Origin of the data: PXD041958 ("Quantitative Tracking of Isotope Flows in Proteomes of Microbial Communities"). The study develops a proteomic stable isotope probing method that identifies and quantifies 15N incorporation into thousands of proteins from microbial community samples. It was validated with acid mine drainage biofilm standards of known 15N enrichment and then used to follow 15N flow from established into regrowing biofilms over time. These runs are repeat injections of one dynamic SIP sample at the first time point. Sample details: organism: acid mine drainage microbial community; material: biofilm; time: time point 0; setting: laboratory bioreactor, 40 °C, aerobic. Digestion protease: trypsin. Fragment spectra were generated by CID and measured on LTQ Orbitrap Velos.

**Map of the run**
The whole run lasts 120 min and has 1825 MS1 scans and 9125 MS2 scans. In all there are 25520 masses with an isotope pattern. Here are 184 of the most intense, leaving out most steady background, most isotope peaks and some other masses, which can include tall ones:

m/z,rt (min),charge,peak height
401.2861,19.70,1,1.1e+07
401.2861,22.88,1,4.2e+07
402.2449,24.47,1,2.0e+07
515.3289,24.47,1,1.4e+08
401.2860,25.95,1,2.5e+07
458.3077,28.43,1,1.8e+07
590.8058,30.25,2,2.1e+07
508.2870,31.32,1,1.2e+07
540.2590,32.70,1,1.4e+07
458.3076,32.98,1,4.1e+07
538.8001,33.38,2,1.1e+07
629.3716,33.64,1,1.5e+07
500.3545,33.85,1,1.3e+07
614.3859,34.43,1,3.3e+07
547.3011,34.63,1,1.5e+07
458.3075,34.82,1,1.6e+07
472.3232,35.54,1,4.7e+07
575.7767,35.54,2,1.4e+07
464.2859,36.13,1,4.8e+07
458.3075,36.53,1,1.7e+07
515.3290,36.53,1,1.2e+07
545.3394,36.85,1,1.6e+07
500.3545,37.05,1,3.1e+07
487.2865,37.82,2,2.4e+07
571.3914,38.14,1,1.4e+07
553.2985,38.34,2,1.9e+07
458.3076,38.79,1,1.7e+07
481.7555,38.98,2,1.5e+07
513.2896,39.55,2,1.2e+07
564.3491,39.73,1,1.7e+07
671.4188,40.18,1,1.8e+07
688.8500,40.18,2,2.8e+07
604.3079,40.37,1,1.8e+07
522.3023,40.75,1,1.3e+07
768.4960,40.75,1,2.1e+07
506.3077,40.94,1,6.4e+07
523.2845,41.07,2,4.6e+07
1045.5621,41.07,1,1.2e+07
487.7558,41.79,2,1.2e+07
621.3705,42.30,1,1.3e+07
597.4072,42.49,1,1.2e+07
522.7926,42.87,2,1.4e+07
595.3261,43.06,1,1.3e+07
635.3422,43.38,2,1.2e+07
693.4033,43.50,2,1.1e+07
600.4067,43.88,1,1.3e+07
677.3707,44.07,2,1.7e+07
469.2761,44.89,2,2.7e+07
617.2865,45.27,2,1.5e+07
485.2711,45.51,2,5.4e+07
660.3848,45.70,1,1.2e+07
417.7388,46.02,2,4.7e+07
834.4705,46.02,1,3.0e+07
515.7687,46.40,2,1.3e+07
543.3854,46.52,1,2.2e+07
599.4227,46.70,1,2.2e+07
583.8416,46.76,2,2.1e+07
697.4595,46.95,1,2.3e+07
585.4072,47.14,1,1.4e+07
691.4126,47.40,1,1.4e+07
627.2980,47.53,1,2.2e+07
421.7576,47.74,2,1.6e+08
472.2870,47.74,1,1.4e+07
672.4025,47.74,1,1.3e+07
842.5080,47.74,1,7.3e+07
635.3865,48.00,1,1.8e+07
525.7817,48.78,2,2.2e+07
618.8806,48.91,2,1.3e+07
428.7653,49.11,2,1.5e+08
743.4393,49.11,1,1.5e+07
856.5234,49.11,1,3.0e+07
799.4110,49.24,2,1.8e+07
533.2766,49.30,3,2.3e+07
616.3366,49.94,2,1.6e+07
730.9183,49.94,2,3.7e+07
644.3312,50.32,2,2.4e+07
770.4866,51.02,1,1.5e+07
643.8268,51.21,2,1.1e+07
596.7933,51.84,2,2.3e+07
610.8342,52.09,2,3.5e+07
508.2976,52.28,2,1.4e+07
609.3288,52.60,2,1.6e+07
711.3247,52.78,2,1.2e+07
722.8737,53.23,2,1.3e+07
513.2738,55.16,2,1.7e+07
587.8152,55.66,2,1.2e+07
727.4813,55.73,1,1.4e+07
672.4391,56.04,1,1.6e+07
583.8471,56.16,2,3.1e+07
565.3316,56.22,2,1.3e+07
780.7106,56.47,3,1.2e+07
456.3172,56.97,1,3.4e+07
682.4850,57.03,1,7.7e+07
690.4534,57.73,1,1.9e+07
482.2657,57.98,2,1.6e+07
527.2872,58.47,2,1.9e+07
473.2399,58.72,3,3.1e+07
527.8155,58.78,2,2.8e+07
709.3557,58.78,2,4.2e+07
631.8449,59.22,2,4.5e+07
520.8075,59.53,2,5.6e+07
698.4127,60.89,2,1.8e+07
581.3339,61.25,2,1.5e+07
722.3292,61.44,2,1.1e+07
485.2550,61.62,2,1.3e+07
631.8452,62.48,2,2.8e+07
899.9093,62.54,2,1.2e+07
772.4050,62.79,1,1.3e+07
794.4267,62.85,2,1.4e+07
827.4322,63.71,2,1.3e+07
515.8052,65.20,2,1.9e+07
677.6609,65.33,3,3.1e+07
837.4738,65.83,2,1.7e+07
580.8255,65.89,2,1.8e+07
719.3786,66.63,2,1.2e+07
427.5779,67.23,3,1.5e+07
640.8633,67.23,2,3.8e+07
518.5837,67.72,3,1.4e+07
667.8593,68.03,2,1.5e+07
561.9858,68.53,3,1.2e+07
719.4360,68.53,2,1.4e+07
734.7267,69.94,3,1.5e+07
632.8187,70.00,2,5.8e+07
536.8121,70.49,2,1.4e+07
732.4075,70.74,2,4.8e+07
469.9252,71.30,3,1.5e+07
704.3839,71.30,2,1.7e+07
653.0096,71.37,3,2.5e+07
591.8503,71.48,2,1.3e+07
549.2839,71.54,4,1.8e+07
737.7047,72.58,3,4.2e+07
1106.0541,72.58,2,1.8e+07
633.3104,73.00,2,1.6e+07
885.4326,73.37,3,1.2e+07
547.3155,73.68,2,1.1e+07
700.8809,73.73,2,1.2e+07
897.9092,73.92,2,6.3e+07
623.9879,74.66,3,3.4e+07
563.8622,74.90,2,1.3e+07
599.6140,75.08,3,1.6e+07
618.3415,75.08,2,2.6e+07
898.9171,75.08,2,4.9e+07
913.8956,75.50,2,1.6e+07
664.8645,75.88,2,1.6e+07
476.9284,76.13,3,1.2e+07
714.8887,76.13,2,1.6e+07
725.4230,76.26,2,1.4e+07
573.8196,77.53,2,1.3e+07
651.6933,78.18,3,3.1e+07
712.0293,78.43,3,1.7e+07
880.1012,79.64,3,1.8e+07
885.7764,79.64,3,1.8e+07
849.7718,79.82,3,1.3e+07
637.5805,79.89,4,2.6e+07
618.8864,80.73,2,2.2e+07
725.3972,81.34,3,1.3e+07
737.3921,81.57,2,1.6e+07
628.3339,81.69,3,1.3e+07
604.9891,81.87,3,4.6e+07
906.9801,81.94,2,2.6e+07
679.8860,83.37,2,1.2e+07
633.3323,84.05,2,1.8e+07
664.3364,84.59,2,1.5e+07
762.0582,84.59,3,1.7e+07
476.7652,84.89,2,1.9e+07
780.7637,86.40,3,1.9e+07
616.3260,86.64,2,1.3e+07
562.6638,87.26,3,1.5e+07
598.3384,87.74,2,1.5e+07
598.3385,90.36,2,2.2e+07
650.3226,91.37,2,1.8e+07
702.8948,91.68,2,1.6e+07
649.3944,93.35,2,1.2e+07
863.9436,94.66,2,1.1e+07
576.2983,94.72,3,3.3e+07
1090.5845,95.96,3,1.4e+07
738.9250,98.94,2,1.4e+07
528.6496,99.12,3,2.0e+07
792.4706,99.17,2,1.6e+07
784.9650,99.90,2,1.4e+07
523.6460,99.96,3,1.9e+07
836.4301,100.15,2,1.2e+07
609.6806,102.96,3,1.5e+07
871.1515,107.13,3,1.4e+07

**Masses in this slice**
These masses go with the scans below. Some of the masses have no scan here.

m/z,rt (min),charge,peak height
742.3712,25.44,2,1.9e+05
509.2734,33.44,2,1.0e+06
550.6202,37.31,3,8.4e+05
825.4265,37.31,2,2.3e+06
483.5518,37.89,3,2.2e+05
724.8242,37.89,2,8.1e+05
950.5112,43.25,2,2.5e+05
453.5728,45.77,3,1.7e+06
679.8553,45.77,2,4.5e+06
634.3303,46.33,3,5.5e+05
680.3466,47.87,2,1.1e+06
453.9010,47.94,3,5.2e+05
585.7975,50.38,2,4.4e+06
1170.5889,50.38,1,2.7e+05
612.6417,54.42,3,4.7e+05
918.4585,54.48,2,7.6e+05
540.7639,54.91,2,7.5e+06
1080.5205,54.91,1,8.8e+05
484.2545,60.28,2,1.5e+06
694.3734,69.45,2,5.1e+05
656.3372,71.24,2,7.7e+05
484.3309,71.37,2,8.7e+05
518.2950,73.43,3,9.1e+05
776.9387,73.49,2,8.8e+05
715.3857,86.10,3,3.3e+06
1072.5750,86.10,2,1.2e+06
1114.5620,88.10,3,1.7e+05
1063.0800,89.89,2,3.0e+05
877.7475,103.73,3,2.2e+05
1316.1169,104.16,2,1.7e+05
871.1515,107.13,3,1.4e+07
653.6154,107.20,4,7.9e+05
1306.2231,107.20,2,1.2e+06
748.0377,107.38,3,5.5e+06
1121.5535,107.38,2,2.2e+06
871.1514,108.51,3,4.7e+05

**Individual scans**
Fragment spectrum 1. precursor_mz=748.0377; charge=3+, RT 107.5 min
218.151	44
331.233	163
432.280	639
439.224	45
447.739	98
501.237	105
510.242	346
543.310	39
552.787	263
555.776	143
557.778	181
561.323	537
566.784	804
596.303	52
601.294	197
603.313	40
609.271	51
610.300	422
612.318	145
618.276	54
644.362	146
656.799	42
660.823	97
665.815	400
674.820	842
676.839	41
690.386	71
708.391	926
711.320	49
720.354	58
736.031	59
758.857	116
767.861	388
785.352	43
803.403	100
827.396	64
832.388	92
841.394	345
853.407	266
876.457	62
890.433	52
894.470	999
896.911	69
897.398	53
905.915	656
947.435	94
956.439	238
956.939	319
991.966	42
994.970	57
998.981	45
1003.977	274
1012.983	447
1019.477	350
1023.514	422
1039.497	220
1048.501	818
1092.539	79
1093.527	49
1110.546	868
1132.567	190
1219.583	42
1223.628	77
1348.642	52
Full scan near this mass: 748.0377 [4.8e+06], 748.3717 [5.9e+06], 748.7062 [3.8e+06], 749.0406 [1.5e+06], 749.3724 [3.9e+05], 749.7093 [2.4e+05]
Ion assignments:
y(2) +AK: 218.151
y(3) +L: 331.233
y(4) +T: 432.280
y(5) +E: 561.323
y(6) +F: 708.391
y(7) +W: 894.470
y(7)++: 447.739
y(8) +E: 1023.514
y(9) +S: 1110.546
y(9)++: 555.776
y(10) +I: 1223.628
y(10)++: 612.318
y(11)++ +E: 676.839
y(12)++ +S: 720.354
b(7): 803.403
b(8) +S: 890.433
b(9) +E: 1019.477
b(9)++: 510.242
b(10) +I: 1132.567
b(10)++: 566.784
b(11) +S: 1219.583
b(11)++: 610.300
b(12) +E: 1348.642
b(12)++: 674.820
b(13)++ +W: 767.861
b(14)++ +F: 841.394
b(15)++ +E: 905.915
b(16)++ +T: 956.439
b(17)++ +L: 1012.983
b(18)++ +A: 1048.501
y(5)-H2O: 543.310
y(6)-H2O: 690.386
y(7)-H2O: 876.457
y(7)-NH3++: 439.224
y(9)-H2O: 1092.539
y(9)-NH3: 1093.527
y(10)-H2O++: 603.313
b(9)-H2O++: 501.237
b(10)-H2O++: 557.778
b(11)-H2O++: 601.294
b(12)-H2O++: 665.815
b(13)-H2O++: 758.857
b(14)-H2O++: 832.388
b(15)-H2O++: 896.911
b(15)-NH3++: 897.398
b(16)-H2O++: 947.435
b(17)-H2O++: 1003.977
b(18)-H2O++: 1039.497
b(16)++ 13C: 956.939
Sequence: IAREEGFSEISEWFETLAK
Confidence: 99%

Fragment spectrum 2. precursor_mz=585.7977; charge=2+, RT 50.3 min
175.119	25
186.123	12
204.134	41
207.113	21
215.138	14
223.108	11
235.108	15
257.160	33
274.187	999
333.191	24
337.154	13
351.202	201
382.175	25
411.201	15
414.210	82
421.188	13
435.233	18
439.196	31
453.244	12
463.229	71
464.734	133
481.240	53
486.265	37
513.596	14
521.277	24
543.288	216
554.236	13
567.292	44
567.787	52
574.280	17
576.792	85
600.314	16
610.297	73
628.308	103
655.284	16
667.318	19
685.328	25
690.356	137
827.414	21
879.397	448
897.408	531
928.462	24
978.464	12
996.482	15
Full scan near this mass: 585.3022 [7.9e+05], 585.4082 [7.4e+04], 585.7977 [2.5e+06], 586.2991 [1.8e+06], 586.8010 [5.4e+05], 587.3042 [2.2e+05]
Ion assignments:
y(1) +R: 175.119
y(2) +V: 274.187
y(4) +PD: 486.265
y(5) +G: 543.288
y(6) +F: 690.356
y(7) +H: 827.414
y(7)++: 414.210
y(8) +T: 928.462
y(8)++: 464.734
y(9)++ +I: 521.277
b(4): 481.240
b(5) +F: 628.308
b(6) +G: 685.328
b(8) +PD: 897.408
b(9) +V: 996.482
y(2)-NH3: 257.160
b(4)-H2O: 463.229
b(5)-H2O: 610.297
b(6)-H2O: 667.318
b(8)-H2O: 879.397
b(9)-H2O: 978.464
a(2): 215.138
a(4): 453.244
a(5): 600.314
precursor-H2O++: 576.792
Sequence: EITHFGPDVR
Confidence: 99%

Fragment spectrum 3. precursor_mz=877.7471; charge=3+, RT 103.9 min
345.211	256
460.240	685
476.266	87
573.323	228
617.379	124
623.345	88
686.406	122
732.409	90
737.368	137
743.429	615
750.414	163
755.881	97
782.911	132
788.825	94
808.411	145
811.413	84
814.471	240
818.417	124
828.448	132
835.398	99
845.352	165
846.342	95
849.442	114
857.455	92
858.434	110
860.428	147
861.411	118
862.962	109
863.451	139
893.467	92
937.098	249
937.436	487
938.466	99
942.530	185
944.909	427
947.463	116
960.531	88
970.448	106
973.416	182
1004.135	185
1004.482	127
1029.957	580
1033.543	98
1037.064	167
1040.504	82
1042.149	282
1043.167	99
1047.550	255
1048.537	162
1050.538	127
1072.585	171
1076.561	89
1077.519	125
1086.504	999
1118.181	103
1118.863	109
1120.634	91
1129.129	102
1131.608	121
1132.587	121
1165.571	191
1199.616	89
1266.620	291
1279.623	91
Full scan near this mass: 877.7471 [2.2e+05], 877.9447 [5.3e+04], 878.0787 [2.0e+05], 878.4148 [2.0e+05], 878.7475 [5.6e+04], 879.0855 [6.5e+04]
Ion assignments:
y(3) +PTK: 345.211
y(4) +D: 460.240
y(5) +I: 573.323
y(6) +I: 686.406
y(7) +G: 743.429
y(8) +A: 814.471
y(9) +Q: 942.530
Sequence: GSMGFDAATETYVDMIQAGIIDPTK
Confidence: 90%

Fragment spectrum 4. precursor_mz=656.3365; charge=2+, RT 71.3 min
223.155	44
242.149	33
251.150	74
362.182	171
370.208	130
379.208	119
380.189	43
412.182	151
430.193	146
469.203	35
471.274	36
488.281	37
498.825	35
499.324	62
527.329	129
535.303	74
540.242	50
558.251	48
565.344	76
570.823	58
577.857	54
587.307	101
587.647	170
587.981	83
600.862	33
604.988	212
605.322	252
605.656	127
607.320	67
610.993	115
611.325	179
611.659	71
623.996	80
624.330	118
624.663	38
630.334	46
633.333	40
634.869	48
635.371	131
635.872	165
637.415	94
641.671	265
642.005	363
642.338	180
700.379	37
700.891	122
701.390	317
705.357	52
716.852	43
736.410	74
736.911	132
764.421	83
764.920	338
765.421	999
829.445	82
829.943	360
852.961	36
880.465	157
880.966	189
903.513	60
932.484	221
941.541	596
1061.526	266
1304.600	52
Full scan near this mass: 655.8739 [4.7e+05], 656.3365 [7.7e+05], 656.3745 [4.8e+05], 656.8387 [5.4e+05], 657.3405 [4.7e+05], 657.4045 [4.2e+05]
Ion assignments:
y(3) +FGR: 379.208
y(5) +LD: 607.320
y(8) +PID: 932.484
y(9) +Q(deam): 1061.526
b(2) +HI: 251.150
b(3) +Q(deam): 380.189
b(6) +PID: 705.357
b(3)-H2O: 362.182
a(2): 223.155
Sequence: HIQ(deam)PIDLDFGR
Confidence: 50%

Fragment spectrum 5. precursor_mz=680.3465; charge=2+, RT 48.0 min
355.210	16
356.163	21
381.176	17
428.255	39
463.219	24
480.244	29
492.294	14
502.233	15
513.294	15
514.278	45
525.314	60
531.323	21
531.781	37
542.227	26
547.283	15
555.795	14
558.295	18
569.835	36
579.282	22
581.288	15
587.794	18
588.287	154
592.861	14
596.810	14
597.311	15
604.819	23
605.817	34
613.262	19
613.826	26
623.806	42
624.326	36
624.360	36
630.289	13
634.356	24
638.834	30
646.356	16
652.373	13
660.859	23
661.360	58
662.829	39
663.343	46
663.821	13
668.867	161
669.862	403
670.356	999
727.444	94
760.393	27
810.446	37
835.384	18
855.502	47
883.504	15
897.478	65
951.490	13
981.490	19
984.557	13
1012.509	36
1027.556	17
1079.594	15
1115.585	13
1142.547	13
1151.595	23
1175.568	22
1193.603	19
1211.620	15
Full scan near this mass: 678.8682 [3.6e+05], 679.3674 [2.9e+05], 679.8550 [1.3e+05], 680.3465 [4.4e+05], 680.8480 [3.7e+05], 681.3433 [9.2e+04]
Ion assignments:
y(3) +HAK: 355.210
y(5) +GL: 525.314
y(8) +GQ(deam)V: 810.446
y(9) +S: 897.478
y(10) +D: 1012.509
y(11) +Y: 1175.568
y(11)++: 588.287
y(12)++ +A: 623.806
b(4): 463.219
b(8): 835.384
b(11) +GLH: 1142.547
y(11)-H2O++: 579.282
Sequence: IAYDSGQ(deam)VGLHAK
Confidence: 95%

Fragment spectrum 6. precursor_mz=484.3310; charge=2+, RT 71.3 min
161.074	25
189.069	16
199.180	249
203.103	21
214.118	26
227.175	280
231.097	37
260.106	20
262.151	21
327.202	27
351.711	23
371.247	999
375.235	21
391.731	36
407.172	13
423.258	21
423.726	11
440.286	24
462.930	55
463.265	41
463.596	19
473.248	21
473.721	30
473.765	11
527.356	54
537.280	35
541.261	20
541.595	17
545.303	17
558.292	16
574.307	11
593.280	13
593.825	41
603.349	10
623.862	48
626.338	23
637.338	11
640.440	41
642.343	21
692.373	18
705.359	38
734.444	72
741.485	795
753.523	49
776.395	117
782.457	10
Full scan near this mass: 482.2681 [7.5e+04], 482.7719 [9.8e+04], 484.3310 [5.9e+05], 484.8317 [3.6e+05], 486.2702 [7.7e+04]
Ion assignments: none
Sequence: not identified

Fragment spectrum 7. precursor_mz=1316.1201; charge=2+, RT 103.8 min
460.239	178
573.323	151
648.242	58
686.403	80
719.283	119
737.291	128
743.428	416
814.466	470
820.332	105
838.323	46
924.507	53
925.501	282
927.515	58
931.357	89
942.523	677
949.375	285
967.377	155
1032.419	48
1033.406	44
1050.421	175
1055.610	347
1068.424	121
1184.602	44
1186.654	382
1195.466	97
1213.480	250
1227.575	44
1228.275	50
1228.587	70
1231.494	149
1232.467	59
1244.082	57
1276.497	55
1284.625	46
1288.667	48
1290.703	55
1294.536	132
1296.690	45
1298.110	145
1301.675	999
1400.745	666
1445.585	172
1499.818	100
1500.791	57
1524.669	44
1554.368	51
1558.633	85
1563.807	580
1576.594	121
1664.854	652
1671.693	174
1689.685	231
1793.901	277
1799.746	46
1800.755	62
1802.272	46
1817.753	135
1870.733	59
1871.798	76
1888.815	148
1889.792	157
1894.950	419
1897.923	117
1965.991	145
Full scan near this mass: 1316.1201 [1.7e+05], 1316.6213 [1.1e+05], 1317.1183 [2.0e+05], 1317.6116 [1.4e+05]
Same neutral mass as scan 3, in a different charge state and at about the same time. The peaks in common include scan 3's y(4), y(5), y(6), y(7), y(8) and y(9).
Ion assignments:
y(4): 460.239
y(5) +I: 573.323
y(6) +I: 686.403
y(7) +G: 743.428
y(8) +A: 814.466
y(9) +Q: 942.523
y(10) +I: 1055.610
y(11) +M: 1186.654
y(12) +D: 1301.675
y(13) +V: 1400.745
y(14) +Y: 1563.807
y(15) +T: 1664.854
y(16) +E: 1793.901
y(17) +T: 1894.950
y(18) +A: 1965.991
y(23)++: 1244.082
b(8): 737.291
b(10) +TE: 967.377
b(11) +T: 1068.424
b(12) +Y: 1231.494
b(14) +VD: 1445.585
b(17) +MIQ: 1817.753
b(18) +A: 1888.815
y(9)-H2O: 924.507
y(9)-NH3: 925.501
b(7)-H2O: 648.242
b(8)-H2O: 719.283
b(9)-H2O: 820.332
b(10)-H2O: 949.375
b(11)-H2O: 1050.421
b(12)-H2O: 1213.480
b(15)-H2O: 1558.633
b(16)-H2O: 1671.693
b(17)-H2O: 1799.746
b(17)-NH3: 1800.755
b(18)-NH3: 1871.798
Sequence: GSMGFDAATETYVDMIQAGIIDPTK
Confidence: 99%

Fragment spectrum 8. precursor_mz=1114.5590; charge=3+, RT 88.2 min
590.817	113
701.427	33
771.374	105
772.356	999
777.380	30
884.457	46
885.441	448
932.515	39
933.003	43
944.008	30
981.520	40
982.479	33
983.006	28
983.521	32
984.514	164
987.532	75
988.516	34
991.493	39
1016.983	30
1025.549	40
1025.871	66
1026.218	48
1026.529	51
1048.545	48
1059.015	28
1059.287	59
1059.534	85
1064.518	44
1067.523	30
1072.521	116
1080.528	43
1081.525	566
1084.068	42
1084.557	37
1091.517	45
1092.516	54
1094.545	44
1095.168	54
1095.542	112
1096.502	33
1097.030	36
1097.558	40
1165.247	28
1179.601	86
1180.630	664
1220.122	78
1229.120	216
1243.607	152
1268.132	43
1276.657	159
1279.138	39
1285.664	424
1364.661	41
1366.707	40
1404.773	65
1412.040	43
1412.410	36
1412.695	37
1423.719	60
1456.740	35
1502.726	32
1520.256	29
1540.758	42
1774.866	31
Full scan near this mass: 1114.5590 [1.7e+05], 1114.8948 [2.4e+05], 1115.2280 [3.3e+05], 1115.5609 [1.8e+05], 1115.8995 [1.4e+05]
Ion assignments:
y(7): 772.356
y(8) +I: 885.441
y(9) +V: 984.514
y(11) +PV: 1180.630
y(11)++: 590.817
y(13) +GE: 1366.707
y(14) +G: 1423.719
b(22)++: 1081.525
b(25)++ +PVV: 1229.120
b(26)++ +I: 1285.664
b(30)++: 1520.256
b(22)-H2O++: 1072.521
b(25)-H2O++: 1220.122
b(26)-H2O++: 1276.657
Sequence: GKVIGIDLGTTNSCVSIMEGGEPVVIPNQ(deam)EGAR
Confidence: 35%
Alternatives: GKVIGIDLGTTNSCVSIMEGGEPVVIPN(deam)QEGAR (25%)
Localization is not certain.

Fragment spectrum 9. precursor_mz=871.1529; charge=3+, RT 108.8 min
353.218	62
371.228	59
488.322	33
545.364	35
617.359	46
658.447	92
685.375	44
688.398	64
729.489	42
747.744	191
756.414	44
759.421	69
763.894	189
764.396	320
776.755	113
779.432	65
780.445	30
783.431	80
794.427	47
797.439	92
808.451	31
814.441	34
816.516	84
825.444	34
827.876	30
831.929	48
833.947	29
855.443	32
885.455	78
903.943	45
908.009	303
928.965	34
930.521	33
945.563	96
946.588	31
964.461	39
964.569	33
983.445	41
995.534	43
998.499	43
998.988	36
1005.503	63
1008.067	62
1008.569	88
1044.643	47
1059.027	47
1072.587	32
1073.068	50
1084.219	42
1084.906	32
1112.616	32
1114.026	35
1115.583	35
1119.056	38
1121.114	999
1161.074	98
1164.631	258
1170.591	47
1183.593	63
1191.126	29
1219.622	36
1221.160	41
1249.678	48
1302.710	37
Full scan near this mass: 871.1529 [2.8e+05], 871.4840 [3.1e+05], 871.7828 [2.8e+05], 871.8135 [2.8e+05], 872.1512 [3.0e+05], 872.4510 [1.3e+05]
Ion assignments:
y(5): 545.364
y(6) +I: 658.447
y(7) +A: 729.489
y(8) +S: 816.516
y(9) +E: 945.563
y(12) +EEV: 1302.710
y(14)++ +SK: 759.421
y(17)++ +PTV: 908.009
y(19)++ +SL: 1008.067
y(20)++ +E: 1072.587
y(21)++ +P: 1121.114
y(22)++ +S: 1164.631
y(22)+++: 776.755
y(23)++ +L: 1221.160
y(24)++ +G: 1249.678
b(4): 371.228
b(8): 797.439
b(10) +PT: 995.534
b(16)++: 833.947
b(4)-H2O: 353.218
b(8)-H2O: 779.432
b(16)-NH3++: 825.444
y(19)++ 13C: 1008.569
Sequence: IGLSPESLPTVSKEEVESAITLLAK
Confidence: 99%

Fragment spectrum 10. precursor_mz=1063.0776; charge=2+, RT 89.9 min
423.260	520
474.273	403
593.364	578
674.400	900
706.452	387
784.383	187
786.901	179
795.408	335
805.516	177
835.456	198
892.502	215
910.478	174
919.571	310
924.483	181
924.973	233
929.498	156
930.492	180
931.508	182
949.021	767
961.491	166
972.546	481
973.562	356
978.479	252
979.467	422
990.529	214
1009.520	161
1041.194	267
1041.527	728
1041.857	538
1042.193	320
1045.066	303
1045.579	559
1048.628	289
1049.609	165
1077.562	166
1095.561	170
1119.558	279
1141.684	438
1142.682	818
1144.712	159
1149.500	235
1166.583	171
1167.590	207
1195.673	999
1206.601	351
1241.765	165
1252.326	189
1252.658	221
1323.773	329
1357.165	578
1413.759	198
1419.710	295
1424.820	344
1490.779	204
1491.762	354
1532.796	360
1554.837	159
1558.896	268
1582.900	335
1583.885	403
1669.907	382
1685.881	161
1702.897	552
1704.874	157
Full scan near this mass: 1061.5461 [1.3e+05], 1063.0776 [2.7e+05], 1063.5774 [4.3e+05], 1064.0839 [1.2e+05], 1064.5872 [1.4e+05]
Ion assignments: none
Sequence: none found

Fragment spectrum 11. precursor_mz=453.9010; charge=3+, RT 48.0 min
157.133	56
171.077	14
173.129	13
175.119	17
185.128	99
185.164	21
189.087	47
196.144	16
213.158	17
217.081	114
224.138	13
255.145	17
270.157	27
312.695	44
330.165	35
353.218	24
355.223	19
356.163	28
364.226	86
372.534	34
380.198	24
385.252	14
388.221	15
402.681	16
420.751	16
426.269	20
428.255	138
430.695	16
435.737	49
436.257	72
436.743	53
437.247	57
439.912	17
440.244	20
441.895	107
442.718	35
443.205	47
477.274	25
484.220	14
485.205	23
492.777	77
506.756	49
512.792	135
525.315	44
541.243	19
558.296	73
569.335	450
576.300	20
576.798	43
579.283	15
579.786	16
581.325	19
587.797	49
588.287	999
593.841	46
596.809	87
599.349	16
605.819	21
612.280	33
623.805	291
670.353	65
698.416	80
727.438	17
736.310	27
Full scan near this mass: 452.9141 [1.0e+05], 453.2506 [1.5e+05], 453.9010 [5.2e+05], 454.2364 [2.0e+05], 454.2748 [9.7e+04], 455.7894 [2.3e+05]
Ion assignments:
y(5): 525.315
y(6)++ +V: 312.695
y(10)++: 506.756
y(11)++ +Y: 588.287
y(12)++ +A: 623.805
b(2) +IA: 185.128
b(7): 736.310
y(11)-H2O++: 579.283
a(2): 157.133
y(11)-H2O++ 13C: 579.786
Sequence: IAYDSGQ(deam)VGLHAK
Confidence: 45%

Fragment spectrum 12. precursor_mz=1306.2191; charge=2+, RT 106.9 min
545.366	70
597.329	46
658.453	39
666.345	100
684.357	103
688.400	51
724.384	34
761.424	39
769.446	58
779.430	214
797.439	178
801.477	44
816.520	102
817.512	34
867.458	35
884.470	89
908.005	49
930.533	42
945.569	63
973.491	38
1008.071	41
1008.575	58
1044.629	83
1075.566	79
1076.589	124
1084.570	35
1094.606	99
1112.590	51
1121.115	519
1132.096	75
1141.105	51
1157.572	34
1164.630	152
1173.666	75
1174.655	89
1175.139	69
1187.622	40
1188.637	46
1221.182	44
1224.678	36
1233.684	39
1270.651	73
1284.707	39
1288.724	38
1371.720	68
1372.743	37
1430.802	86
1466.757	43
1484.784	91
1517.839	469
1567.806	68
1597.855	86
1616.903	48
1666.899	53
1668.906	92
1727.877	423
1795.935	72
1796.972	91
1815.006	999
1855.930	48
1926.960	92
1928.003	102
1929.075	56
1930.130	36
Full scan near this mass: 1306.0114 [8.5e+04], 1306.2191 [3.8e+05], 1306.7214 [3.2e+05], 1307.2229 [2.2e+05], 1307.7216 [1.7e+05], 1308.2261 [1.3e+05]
Same neutral mass as scan 9, at another charge, but 2 min earlier. The peaks in common include scan 9's y(6), y(8), y(9), y(17)++, y(19)++, y(21)++, y(22)++ and y(23)++.
Ion assignments:
y(5): 545.366
y(6) +I: 658.453
y(8) +SA: 816.520
y(9) +E: 945.569
y(10) +V: 1044.629
y(11) +E: 1173.666
y(13) +KE: 1430.802
y(14) +S: 1517.839
y(15) +V: 1616.903
y(17) +PT: 1815.006
y(17)++: 908.005
y(19)++ +SL: 1008.071
y(21)++ +PE: 1121.115
y(22)++ +S: 1164.630
y(23)++ +L: 1221.182
b(6): 597.329
b(7) +S: 684.357
b(8) +L: 797.439
b(11) +PTV: 1094.606
b(15): 1567.806
b(16) +V: 1666.899
b(17) +E: 1795.935
b(21)++: 1084.570
b(22)++ +L: 1141.105
y(12)-H2O: 1284.707
y(17)-H2O: 1796.972
y(21)-NH3++: 1112.590
b(7)-H2O: 666.345
b(8)-H2O: 779.430
b(11)-H2O: 1076.589
b(21)-H2O++: 1075.566
b(22)-H2O++: 1132.096
b(23)-H2O++: 1188.637
b(24)-NH3++: 1224.678
a(8): 769.446
y(19)++ 13C: 1008.575
Sequence: IGLSPESLPTVSKEEVESAITLLAK
Confidence: 99%

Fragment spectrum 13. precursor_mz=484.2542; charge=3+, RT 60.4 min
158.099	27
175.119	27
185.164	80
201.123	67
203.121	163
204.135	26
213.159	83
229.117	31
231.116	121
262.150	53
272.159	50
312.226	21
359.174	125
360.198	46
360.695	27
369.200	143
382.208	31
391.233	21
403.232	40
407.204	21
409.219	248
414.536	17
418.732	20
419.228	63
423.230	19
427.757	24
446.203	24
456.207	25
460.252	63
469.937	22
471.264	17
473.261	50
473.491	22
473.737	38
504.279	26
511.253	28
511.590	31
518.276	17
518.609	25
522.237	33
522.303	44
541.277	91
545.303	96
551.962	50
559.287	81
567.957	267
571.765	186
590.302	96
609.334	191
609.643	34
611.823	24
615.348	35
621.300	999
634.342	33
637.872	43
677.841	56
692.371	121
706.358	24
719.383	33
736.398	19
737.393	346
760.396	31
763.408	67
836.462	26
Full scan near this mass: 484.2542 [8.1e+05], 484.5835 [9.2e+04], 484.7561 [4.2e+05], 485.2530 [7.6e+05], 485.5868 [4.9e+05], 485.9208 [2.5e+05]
Ion assignments: none
Sequence: unidentified

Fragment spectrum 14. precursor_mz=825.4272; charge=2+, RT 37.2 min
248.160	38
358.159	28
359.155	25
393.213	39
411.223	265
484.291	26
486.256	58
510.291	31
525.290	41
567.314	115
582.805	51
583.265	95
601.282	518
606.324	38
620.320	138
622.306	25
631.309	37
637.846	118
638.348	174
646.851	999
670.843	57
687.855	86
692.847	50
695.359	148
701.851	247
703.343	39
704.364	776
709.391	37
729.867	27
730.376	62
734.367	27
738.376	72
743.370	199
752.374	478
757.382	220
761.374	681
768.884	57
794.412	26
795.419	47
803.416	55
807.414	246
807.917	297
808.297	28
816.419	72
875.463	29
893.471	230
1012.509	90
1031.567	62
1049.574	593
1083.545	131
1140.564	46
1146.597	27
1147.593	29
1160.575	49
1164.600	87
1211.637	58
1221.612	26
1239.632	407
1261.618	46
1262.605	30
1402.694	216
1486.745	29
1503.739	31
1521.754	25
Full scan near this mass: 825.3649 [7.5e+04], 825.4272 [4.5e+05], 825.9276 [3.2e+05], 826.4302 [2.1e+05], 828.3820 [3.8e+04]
Ion assignments:
y(2) +TK: 248.160
y(3) +Y: 411.223
y(4) +V: 510.291
y(5) +G: 567.314
y(6) +A: 638.348
y(7) +A: 709.391
y(9) +PS: 893.471
y(10) +R: 1049.574
y(10)++: 525.290
y(11) +N(deam): 1164.600
y(11)++: 582.805
y(12)++ +K: 646.851
y(13)++ +D: 704.364
y(14)++ +Q(deam): 768.884
b(3) +IQ(deam)D: 358.159
b(4) +K: 486.256
b(5) +N(deam): 601.282
b(6) +R: 757.382
b(9) +PSA: 1012.509
b(10) +A: 1083.545
b(11) +G: 1140.564
b(12) +V: 1239.632
b(12)++: 620.320
b(13) +Y: 1402.694
b(13)++: 701.851
b(14) +T: 1503.739
b(14)++: 752.374
y(3)-H2O: 393.213
y(9)-H2O: 875.463
y(10)-H2O: 1031.567
y(11)-H2O: 1146.597
y(12)-H2O++: 637.846
y(13)-H2O++: 695.359
b(5)-H2O: 583.265
b(12)-H2O: 1221.612
b(13)-H2O++: 692.847
b(14)-H2O++: 743.370
a(12): 1211.637
precursor-H2O++: 816.419
int. DKN(deam): 359.155
y(11)-H2O 13C: 1147.593
Sequence: IQ(deam)DKN(deam)RPSAAGVYTK
Confidence: 99%

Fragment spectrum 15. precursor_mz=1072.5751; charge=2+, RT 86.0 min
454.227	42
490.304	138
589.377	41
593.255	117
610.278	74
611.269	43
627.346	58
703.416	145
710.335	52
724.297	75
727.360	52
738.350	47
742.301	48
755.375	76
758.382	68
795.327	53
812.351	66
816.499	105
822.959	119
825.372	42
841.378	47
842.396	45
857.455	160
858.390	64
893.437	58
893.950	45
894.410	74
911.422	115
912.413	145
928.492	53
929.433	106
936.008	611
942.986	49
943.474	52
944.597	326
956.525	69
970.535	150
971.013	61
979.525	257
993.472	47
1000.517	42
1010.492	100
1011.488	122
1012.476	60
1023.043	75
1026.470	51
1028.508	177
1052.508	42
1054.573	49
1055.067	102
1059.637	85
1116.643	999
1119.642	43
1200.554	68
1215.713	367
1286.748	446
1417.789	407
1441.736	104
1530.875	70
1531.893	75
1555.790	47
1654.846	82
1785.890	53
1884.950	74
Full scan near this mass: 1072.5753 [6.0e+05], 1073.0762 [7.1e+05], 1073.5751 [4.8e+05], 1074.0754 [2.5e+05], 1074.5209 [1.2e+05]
Ion assignments:
y(4): 490.304
y(5) +V: 589.377
y(6) +N: 703.416
y(7) +I: 816.499
y(8) +K: 944.597
y(10) +GD: 1116.643
y(11) +V: 1215.713
y(12) +A: 1286.748
y(13) +M: 1417.789
y(14) +L: 1530.875
y(15)++ +N: 822.959
y(17)++ +PQ(deam): 936.008
y(18)++ +S: 979.525
y(19)++ +S: 1023.043
b(7): 727.360
b(9) +MA: 929.433
b(10) +V: 1028.508
b(12) +GD: 1200.554
b(14) +KI: 1441.736
b(15) +N: 1555.790
b(16) +V: 1654.846
b(17) +M: 1785.890
b(17)++: 893.437
b(18) +V: 1884.950
b(18)++: 942.986
y(18)-NH3++: 971.013
b(7)-NH3: 710.335
b(8)-NH3: 841.378
b(9)-H2O: 911.422
b(9)-NH3: 912.413
b(10)-H2O: 1010.492
b(10)-NH3: 1011.488
a(10): 1000.517
int. PQ(deam)NL: 454.227
Sequence: VSSPQ(deam)NLMAVGDKINVMVLK
Confidence: 95%

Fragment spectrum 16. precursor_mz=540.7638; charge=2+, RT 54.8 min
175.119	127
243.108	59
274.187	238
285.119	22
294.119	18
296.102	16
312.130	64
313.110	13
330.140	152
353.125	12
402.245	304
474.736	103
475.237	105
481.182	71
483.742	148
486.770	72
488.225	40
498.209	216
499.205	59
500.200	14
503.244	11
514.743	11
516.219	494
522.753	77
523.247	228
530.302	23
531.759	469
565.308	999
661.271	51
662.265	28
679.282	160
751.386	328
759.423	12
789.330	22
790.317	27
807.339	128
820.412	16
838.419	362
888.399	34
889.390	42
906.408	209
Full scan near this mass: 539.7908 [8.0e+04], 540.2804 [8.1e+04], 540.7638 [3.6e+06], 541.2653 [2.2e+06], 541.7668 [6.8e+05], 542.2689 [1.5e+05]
Ion assignments:
y(1) +R: 175.119
y(2) +V: 274.187
y(3) +Q: 402.245
y(4) +Y: 565.308
y(5) +W: 751.386
y(6) +S: 838.419
y(7)++ +Q: 483.742
b(3) +GGQ: 243.108
b(4) +S: 330.140
b(5) +W: 516.219
b(6) +Y: 679.282
b(7) +Q: 807.339
b(8) +V: 906.408
y(6)-H2O: 820.412
y(7)-H2O++: 474.736
y(8)-H2O++: 503.244
b(4)-H2O: 312.130
b(4)-NH3: 313.110
b(5)-H2O: 498.209
b(6)-H2O: 661.271
b(7)-H2O: 789.330
b(7)-NH3: 790.317
b(8)-H2O: 888.399
b(8)-NH3: 889.390
a(5): 488.225
precursor-H2O++: 531.759
y(7)-H2O++ 13C: 475.237
Sequence: GGQSWYQVR
Confidence: 99%

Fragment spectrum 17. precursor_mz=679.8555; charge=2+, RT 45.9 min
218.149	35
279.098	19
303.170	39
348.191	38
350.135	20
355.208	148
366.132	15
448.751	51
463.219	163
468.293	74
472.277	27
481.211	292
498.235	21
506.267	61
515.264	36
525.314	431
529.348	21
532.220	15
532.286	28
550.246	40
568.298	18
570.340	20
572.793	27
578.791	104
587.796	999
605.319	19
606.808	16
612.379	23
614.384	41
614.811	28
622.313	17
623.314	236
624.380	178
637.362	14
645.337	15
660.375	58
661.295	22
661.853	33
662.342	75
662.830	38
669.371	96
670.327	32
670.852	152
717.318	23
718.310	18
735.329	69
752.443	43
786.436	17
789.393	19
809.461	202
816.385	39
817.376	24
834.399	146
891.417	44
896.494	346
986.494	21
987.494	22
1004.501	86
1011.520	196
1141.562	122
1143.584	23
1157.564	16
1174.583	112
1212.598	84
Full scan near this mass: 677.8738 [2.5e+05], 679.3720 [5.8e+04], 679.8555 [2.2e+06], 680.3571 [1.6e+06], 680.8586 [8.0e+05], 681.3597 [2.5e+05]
Against scan 5, this peptide measures about 0.98 Da lighter. The peaks in common include scan 5's b(4), y(3) and y(5). Moved by the same mass: scan 5's b(8) to 834.399, b(11) to 1141.562, y(8) to 809.461, y(9) to 896.494, y(10) to 1011.520.
Ion assignments:
y(2) +AK: 218.149
y(3) +H: 355.208
y(4) +L: 468.293
y(5) +G: 525.314
y(6) +V: 624.380
y(7) +Q: 752.443
y(8) +G: 809.461
y(9) +S: 896.494
y(9)++: 448.751
y(10) +D: 1011.520
y(10)++: 506.267
y(11) +Y: 1174.583
y(11)++: 587.796
y(12)++ +A: 623.314
b(3) +IAY: 348.191
b(4) +D: 463.219
b(5) +S: 550.246
b(7) +GQ: 735.329
b(8) +V: 834.399
b(9) +G: 891.417
b(10) +L: 1004.501
b(11) +H: 1141.562
b(12) +A: 1212.598
b(12)++: 606.808
y(11)-NH3: 1157.564
y(11)-H2O++: 578.791
b(7)-H2O: 717.318
b(7)-NH3: 718.310
b(8)-H2O: 816.385
b(8)-NH3: 817.376
b(10)-H2O: 986.494
precursor-H2O++: 670.852
int. YD: 279.098
int. AYD: 350.135
int. YDS: 366.132
b(10)-H2O 13C: 987.494
Sequence: IAYDSGQVGLHAK
Confidence: 99%

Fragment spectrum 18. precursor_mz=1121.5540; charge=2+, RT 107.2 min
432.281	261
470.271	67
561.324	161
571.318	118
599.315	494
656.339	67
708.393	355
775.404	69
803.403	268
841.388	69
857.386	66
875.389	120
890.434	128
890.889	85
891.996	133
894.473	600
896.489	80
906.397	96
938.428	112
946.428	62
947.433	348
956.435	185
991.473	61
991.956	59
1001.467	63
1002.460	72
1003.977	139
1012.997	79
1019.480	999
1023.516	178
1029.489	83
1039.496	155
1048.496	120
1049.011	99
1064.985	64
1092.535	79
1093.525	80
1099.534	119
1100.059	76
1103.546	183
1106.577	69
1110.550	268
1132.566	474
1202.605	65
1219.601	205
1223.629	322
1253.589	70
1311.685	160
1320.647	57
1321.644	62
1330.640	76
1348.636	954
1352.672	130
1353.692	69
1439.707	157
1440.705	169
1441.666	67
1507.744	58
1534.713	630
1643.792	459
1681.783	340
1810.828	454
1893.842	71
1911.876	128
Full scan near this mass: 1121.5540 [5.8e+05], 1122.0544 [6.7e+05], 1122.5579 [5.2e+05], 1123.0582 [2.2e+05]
Same neutral mass as scan 1, in a different charge state and at about the same time. Recurring here: that scan's b(18)++, y(4), y(5), y(6), y(7), y(8), y(9) and y(10).
Ion assignments:
y(4): 432.281
y(5) +E: 561.324
y(6) +F: 708.393
y(7) +W: 894.473
y(8) +E: 1023.516
y(9) +S: 1110.550
y(10) +I: 1223.629
y(11) +E: 1352.672
y(12) +S: 1439.707
y(14) +GF: 1643.792
y(17)++ +REE: 1029.489
b(4): 470.271
b(5) +E: 599.315
b(6) +G: 656.339
b(7) +F: 803.403
b(8) +S: 890.434
b(9) +E: 1019.480
b(10) +I: 1132.566
b(11) +S: 1219.601
b(12) +E: 1348.636
b(13) +W: 1534.713
b(14) +F: 1681.783
b(14)++: 841.388
b(15) +E: 1810.828
b(16) +T: 1911.876
b(16)++: 956.435
b(18)++ +LA: 1048.496
y(9)-H2O: 1092.535
y(9)-NH3: 1093.525
b(9)-H2O: 1001.467
b(9)-NH3: 1002.460
b(12)-H2O: 1330.640
b(16)-H2O++: 947.433
b(17)-H2O++: 1003.977
b(18)-H2O++: 1039.496
a(5): 571.318
a(7): 775.404
a(12): 1320.647
a(12) 13C: 1321.644
y(12) 13C: 1440.705
Sequence: IAREEGFSEISEWFETLAK
Confidence: 99%

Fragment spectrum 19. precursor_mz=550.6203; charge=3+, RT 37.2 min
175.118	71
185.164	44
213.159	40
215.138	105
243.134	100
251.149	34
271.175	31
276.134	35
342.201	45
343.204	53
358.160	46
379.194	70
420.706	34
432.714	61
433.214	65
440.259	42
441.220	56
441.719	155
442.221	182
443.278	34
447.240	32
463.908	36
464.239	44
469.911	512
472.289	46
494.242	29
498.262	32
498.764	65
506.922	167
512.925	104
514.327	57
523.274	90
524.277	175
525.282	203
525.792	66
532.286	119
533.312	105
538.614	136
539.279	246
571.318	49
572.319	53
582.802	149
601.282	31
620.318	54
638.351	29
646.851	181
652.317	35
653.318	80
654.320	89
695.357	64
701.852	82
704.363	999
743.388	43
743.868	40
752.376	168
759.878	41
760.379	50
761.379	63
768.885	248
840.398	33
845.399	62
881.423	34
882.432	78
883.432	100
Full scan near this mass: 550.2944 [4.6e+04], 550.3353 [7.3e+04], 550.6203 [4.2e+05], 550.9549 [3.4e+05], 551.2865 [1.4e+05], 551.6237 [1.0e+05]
The same neutral mass as scan 14, in a different charge state and at about the same time. The peaks in common include that scan's b(12)++, b(13)++, b(14)++, y(6), y(11)++, y(12)++, y(13)++ and y(14)++.
Ion assignments:
y(6): 638.351
y(9)++ +PSA: 447.240
y(11)++ +N(deam)R: 582.802
y(12)++ +K: 646.851
y(13)++ +D: 704.363
y(13)+++: 469.911
y(14)++ +Q(deam): 768.885
y(14)+++: 512.925
b(2) +IQ(deam): 243.134
b(3) +D: 358.160
b(5) +KN(deam): 601.282
b(6)++ +R: 379.194
b(12)++: 620.318
b(13)++ +Y: 701.852
b(14)++ +T: 752.376
y(13)-H2O++: 695.357
y(14)-H2O++: 759.878
y(14)-NH3++: 760.379
b(14)-NH3++: 743.868
a(2): 215.138
Sequence: IQ(deam)DKN(deam)RPSAAGVYTK
Confidence: 99%

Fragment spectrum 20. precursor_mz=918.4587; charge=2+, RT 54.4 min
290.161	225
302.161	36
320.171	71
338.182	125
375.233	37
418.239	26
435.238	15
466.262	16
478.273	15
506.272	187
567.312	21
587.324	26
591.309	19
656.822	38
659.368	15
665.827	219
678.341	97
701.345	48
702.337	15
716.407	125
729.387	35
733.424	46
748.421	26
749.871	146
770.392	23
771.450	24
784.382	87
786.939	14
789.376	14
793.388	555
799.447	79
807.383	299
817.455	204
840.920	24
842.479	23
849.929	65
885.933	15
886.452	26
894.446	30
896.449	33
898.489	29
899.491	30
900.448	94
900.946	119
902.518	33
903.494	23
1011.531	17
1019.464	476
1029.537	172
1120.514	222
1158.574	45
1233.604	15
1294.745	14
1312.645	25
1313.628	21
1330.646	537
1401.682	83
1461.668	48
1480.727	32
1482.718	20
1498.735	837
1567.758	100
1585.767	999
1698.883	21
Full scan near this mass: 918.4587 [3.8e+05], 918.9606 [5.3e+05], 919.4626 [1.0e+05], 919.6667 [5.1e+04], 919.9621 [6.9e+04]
Ion assignments:
y(3) +LSR: 375.233
y(5) +SE: 591.309
y(6) +S: 678.341
y(7) +E: 807.383
y(9) +PD: 1019.464
y(10) +T: 1120.514
y(11) +L: 1233.604
y(12) +P: 1330.646
y(12)++: 665.827
y(13) +A: 1401.682
y(13)++: 701.345
y(14) +P: 1498.735
y(14)++: 749.871
y(15) +S: 1585.767
y(15)++: 793.388
y(16)++ +I: 849.929
b(3) +HIS: 338.182
b(4) +P: 435.238
b(5) +A: 506.272
b(7) +PL: 716.407
b(8) +T: 817.455
b(10) +PD: 1029.537
b(11) +E: 1158.574
y(7)-H2O: 789.376
y(12)-H2O: 1312.645
y(12)-NH3: 1313.628
y(12)-H2O++: 656.822
y(14)-H2O: 1480.727
y(15)-H2O: 1567.758
y(15)-H2O++: 784.382
y(16)-H2O++: 840.920
b(3)-H2O: 320.171
b(8)-H2O: 799.447
b(10)-H2O: 1011.531
a(5): 478.273
Sequence: HISPAPLTPDESSELSR
Confidence: 99%

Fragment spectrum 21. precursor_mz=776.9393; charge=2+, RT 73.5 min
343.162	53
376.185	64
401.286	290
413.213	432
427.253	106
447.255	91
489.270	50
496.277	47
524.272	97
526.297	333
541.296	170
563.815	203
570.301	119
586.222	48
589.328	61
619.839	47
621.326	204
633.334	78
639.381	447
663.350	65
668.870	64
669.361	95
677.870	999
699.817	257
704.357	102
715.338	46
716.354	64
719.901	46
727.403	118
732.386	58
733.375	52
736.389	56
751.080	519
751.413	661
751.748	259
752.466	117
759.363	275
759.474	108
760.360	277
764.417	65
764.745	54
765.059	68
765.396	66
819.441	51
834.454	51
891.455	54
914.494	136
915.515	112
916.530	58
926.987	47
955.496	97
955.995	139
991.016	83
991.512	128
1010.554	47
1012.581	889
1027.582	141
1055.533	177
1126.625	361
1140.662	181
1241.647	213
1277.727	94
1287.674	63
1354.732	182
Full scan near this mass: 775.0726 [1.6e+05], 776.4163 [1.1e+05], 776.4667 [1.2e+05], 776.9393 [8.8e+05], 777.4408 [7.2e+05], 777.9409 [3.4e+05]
Ion assignments:
y(3) +HEK: 413.213
y(4) +I: 526.297
y(5) +L: 639.381
y(6) +I: 752.466
y(8) +PY: 1012.581
y(9) +N: 1126.625
y(9)++: 563.815
y(10) +D: 1241.647
y(10)++: 621.326
y(11) +L: 1354.732
y(11)++: 677.870
y(12)++ +V: 727.403
b(4): 427.253
b(5) +N: 541.296
b(8) +PYI: 914.494
b(9) +L: 1027.582
b(10) +I: 1140.662
b(11) +H: 1277.727
y(11)-H2O++: 668.870
y(11)-NH3++: 669.361
b(5)-NH3: 524.272
b(9)-NH3: 1010.554
int. LDN: 343.162
Sequence: VVLDNPYILIHEK
Confidence: 99%

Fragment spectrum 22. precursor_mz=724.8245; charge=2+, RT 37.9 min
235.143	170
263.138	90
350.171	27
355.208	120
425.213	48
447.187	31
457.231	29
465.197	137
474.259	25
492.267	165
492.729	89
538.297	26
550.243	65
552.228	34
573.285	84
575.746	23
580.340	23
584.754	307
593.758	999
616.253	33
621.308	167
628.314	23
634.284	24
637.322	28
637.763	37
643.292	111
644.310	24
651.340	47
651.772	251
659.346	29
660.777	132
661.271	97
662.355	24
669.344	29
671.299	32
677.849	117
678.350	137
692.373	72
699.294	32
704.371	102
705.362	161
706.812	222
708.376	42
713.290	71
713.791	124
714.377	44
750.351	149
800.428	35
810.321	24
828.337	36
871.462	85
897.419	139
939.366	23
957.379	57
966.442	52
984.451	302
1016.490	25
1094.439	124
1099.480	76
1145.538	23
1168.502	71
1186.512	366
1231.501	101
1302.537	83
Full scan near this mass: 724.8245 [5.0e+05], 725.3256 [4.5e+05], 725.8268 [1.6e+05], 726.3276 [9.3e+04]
Ion assignments:
y(3) +HAK: 355.208
y(4) +H: 492.267
y(5) +E: 621.308
y(6) +E: 750.351
y(7) +F: 897.419
y(8) +S: 984.451
y(8)++: 492.729
y(9) +D: 1099.480
y(9)++: 550.243
y(10) +S: 1186.512
y(10)++: 593.758
y(11)++ +V: 643.292
b(2) +YV: 263.138
b(3) +S: 350.171
b(4) +D: 465.197
b(5) +S: 552.228
b(6) +F: 699.294
b(7) +E: 828.337
b(8) +E: 957.379
b(9) +H: 1094.439
b(10) +H: 1231.501
b(10)++: 616.253
b(11) +A: 1302.537
b(11)++: 651.772
y(4)-H2O: 474.259
y(8)-H2O: 966.442
y(10)-H2O: 1168.502
y(10)-H2O++: 584.754
y(11)-H2O++: 634.284
b(4)-H2O: 447.187
b(7)-H2O: 810.321
b(8)-H2O: 939.366
a(2): 235.143
a(6): 671.299
Sequence: YVSDSFEEHHAK
Confidence: 99%

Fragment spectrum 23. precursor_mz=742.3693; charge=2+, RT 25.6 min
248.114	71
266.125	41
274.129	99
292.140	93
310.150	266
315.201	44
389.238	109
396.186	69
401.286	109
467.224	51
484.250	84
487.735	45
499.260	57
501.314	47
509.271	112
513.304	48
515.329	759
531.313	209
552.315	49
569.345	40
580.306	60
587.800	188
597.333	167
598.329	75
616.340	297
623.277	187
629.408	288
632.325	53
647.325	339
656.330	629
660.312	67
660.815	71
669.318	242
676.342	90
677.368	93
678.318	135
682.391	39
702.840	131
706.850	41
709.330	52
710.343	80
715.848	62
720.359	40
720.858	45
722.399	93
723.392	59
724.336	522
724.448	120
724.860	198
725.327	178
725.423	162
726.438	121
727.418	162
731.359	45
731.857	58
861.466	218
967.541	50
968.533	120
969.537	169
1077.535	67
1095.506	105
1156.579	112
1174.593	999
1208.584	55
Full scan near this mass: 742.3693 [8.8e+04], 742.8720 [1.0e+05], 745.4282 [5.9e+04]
Ion assignments:
y(3) +LEK: 389.238
y(5) +QD: 632.325
y(7) +TK: 861.466
y(9) +TD: 1077.535
y(10) +P: 1174.593
y(10)++: 587.800
y(11)++ +H: 656.330
y(12)++ +T: 706.850
b(3) +ATH: 310.150
b(6) +PTD: 623.277
b(10): 1095.506
b(11) +L: 1208.584
b(12)++ +E: 669.318
y(10)-H2O: 1156.579
y(11)-H2O++: 647.325
b(3)-H2O: 292.140
b(12)-H2O++: 660.312
b(12)-H2O++ 13C: 660.815
Sequence: ATHPTDTKQDLEK
Confidence: 99%

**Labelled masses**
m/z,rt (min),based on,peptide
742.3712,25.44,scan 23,ATHPTDTKQDLEK
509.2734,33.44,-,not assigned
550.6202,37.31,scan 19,IQ(deam)DKN(deam)RPSAAGVYTK
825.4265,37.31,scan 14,IQ(deam)DKN(deam)RPSAAGVYTK
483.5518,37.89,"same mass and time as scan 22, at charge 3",YVSDSFEEHHAK
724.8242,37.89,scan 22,YVSDSFEEHHAK
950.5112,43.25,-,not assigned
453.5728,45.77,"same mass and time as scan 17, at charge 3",IAYDSGQVGLHAK
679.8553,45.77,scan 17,IAYDSGQVGLHAK
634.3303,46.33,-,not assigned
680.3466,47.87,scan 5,IAYDSGQ(deam)VGLHAK
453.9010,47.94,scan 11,IAYDSGQ(deam)VGLHAK (only a guess)
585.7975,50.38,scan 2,EITHFGPDVR
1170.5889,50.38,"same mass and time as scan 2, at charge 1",EITHFGPDVR
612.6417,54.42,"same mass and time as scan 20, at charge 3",HISPAPLTPDESSELSR
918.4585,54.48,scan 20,HISPAPLTPDESSELSR
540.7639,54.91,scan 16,GGQSWYQVR
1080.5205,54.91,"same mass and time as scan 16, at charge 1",GGQSWYQVR
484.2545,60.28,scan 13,not assigned
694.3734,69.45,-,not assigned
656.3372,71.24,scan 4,HIQ(deam)PIDLDFGR (uncertain)
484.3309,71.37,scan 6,not assigned
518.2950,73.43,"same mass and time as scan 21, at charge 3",VVLDNPYILIHEK
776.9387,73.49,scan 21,VVLDNPYILIHEK
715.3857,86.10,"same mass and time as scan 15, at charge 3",VSSPQ(deam)NLMAVGDKINVMVLK
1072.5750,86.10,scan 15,VSSPQ(deam)NLMAVGDKINVMVLK
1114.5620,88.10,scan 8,GKVIGIDLGTTNSCVSIMEGGEPVVIPNQ(deam)EGAR (only a guess)
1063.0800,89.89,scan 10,not assigned
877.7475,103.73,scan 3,GSMGFDAATETYVDMIQAGIIDPTK
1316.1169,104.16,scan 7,GSMGFDAATETYVDMIQAGIIDPTK
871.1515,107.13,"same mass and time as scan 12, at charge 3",IGLSPESLPTVSKEEVESAITLLAK
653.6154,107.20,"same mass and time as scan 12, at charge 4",IGLSPESLPTVSKEEVESAITLLAK
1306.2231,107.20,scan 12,IGLSPESLPTVSKEEVESAITLLAK
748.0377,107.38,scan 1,IAREEGFSEISEWFETLAK
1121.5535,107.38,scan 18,IAREEGFSEISEWFETLAK
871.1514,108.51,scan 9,IGLSPESLPTVSKEEVESAITLLAK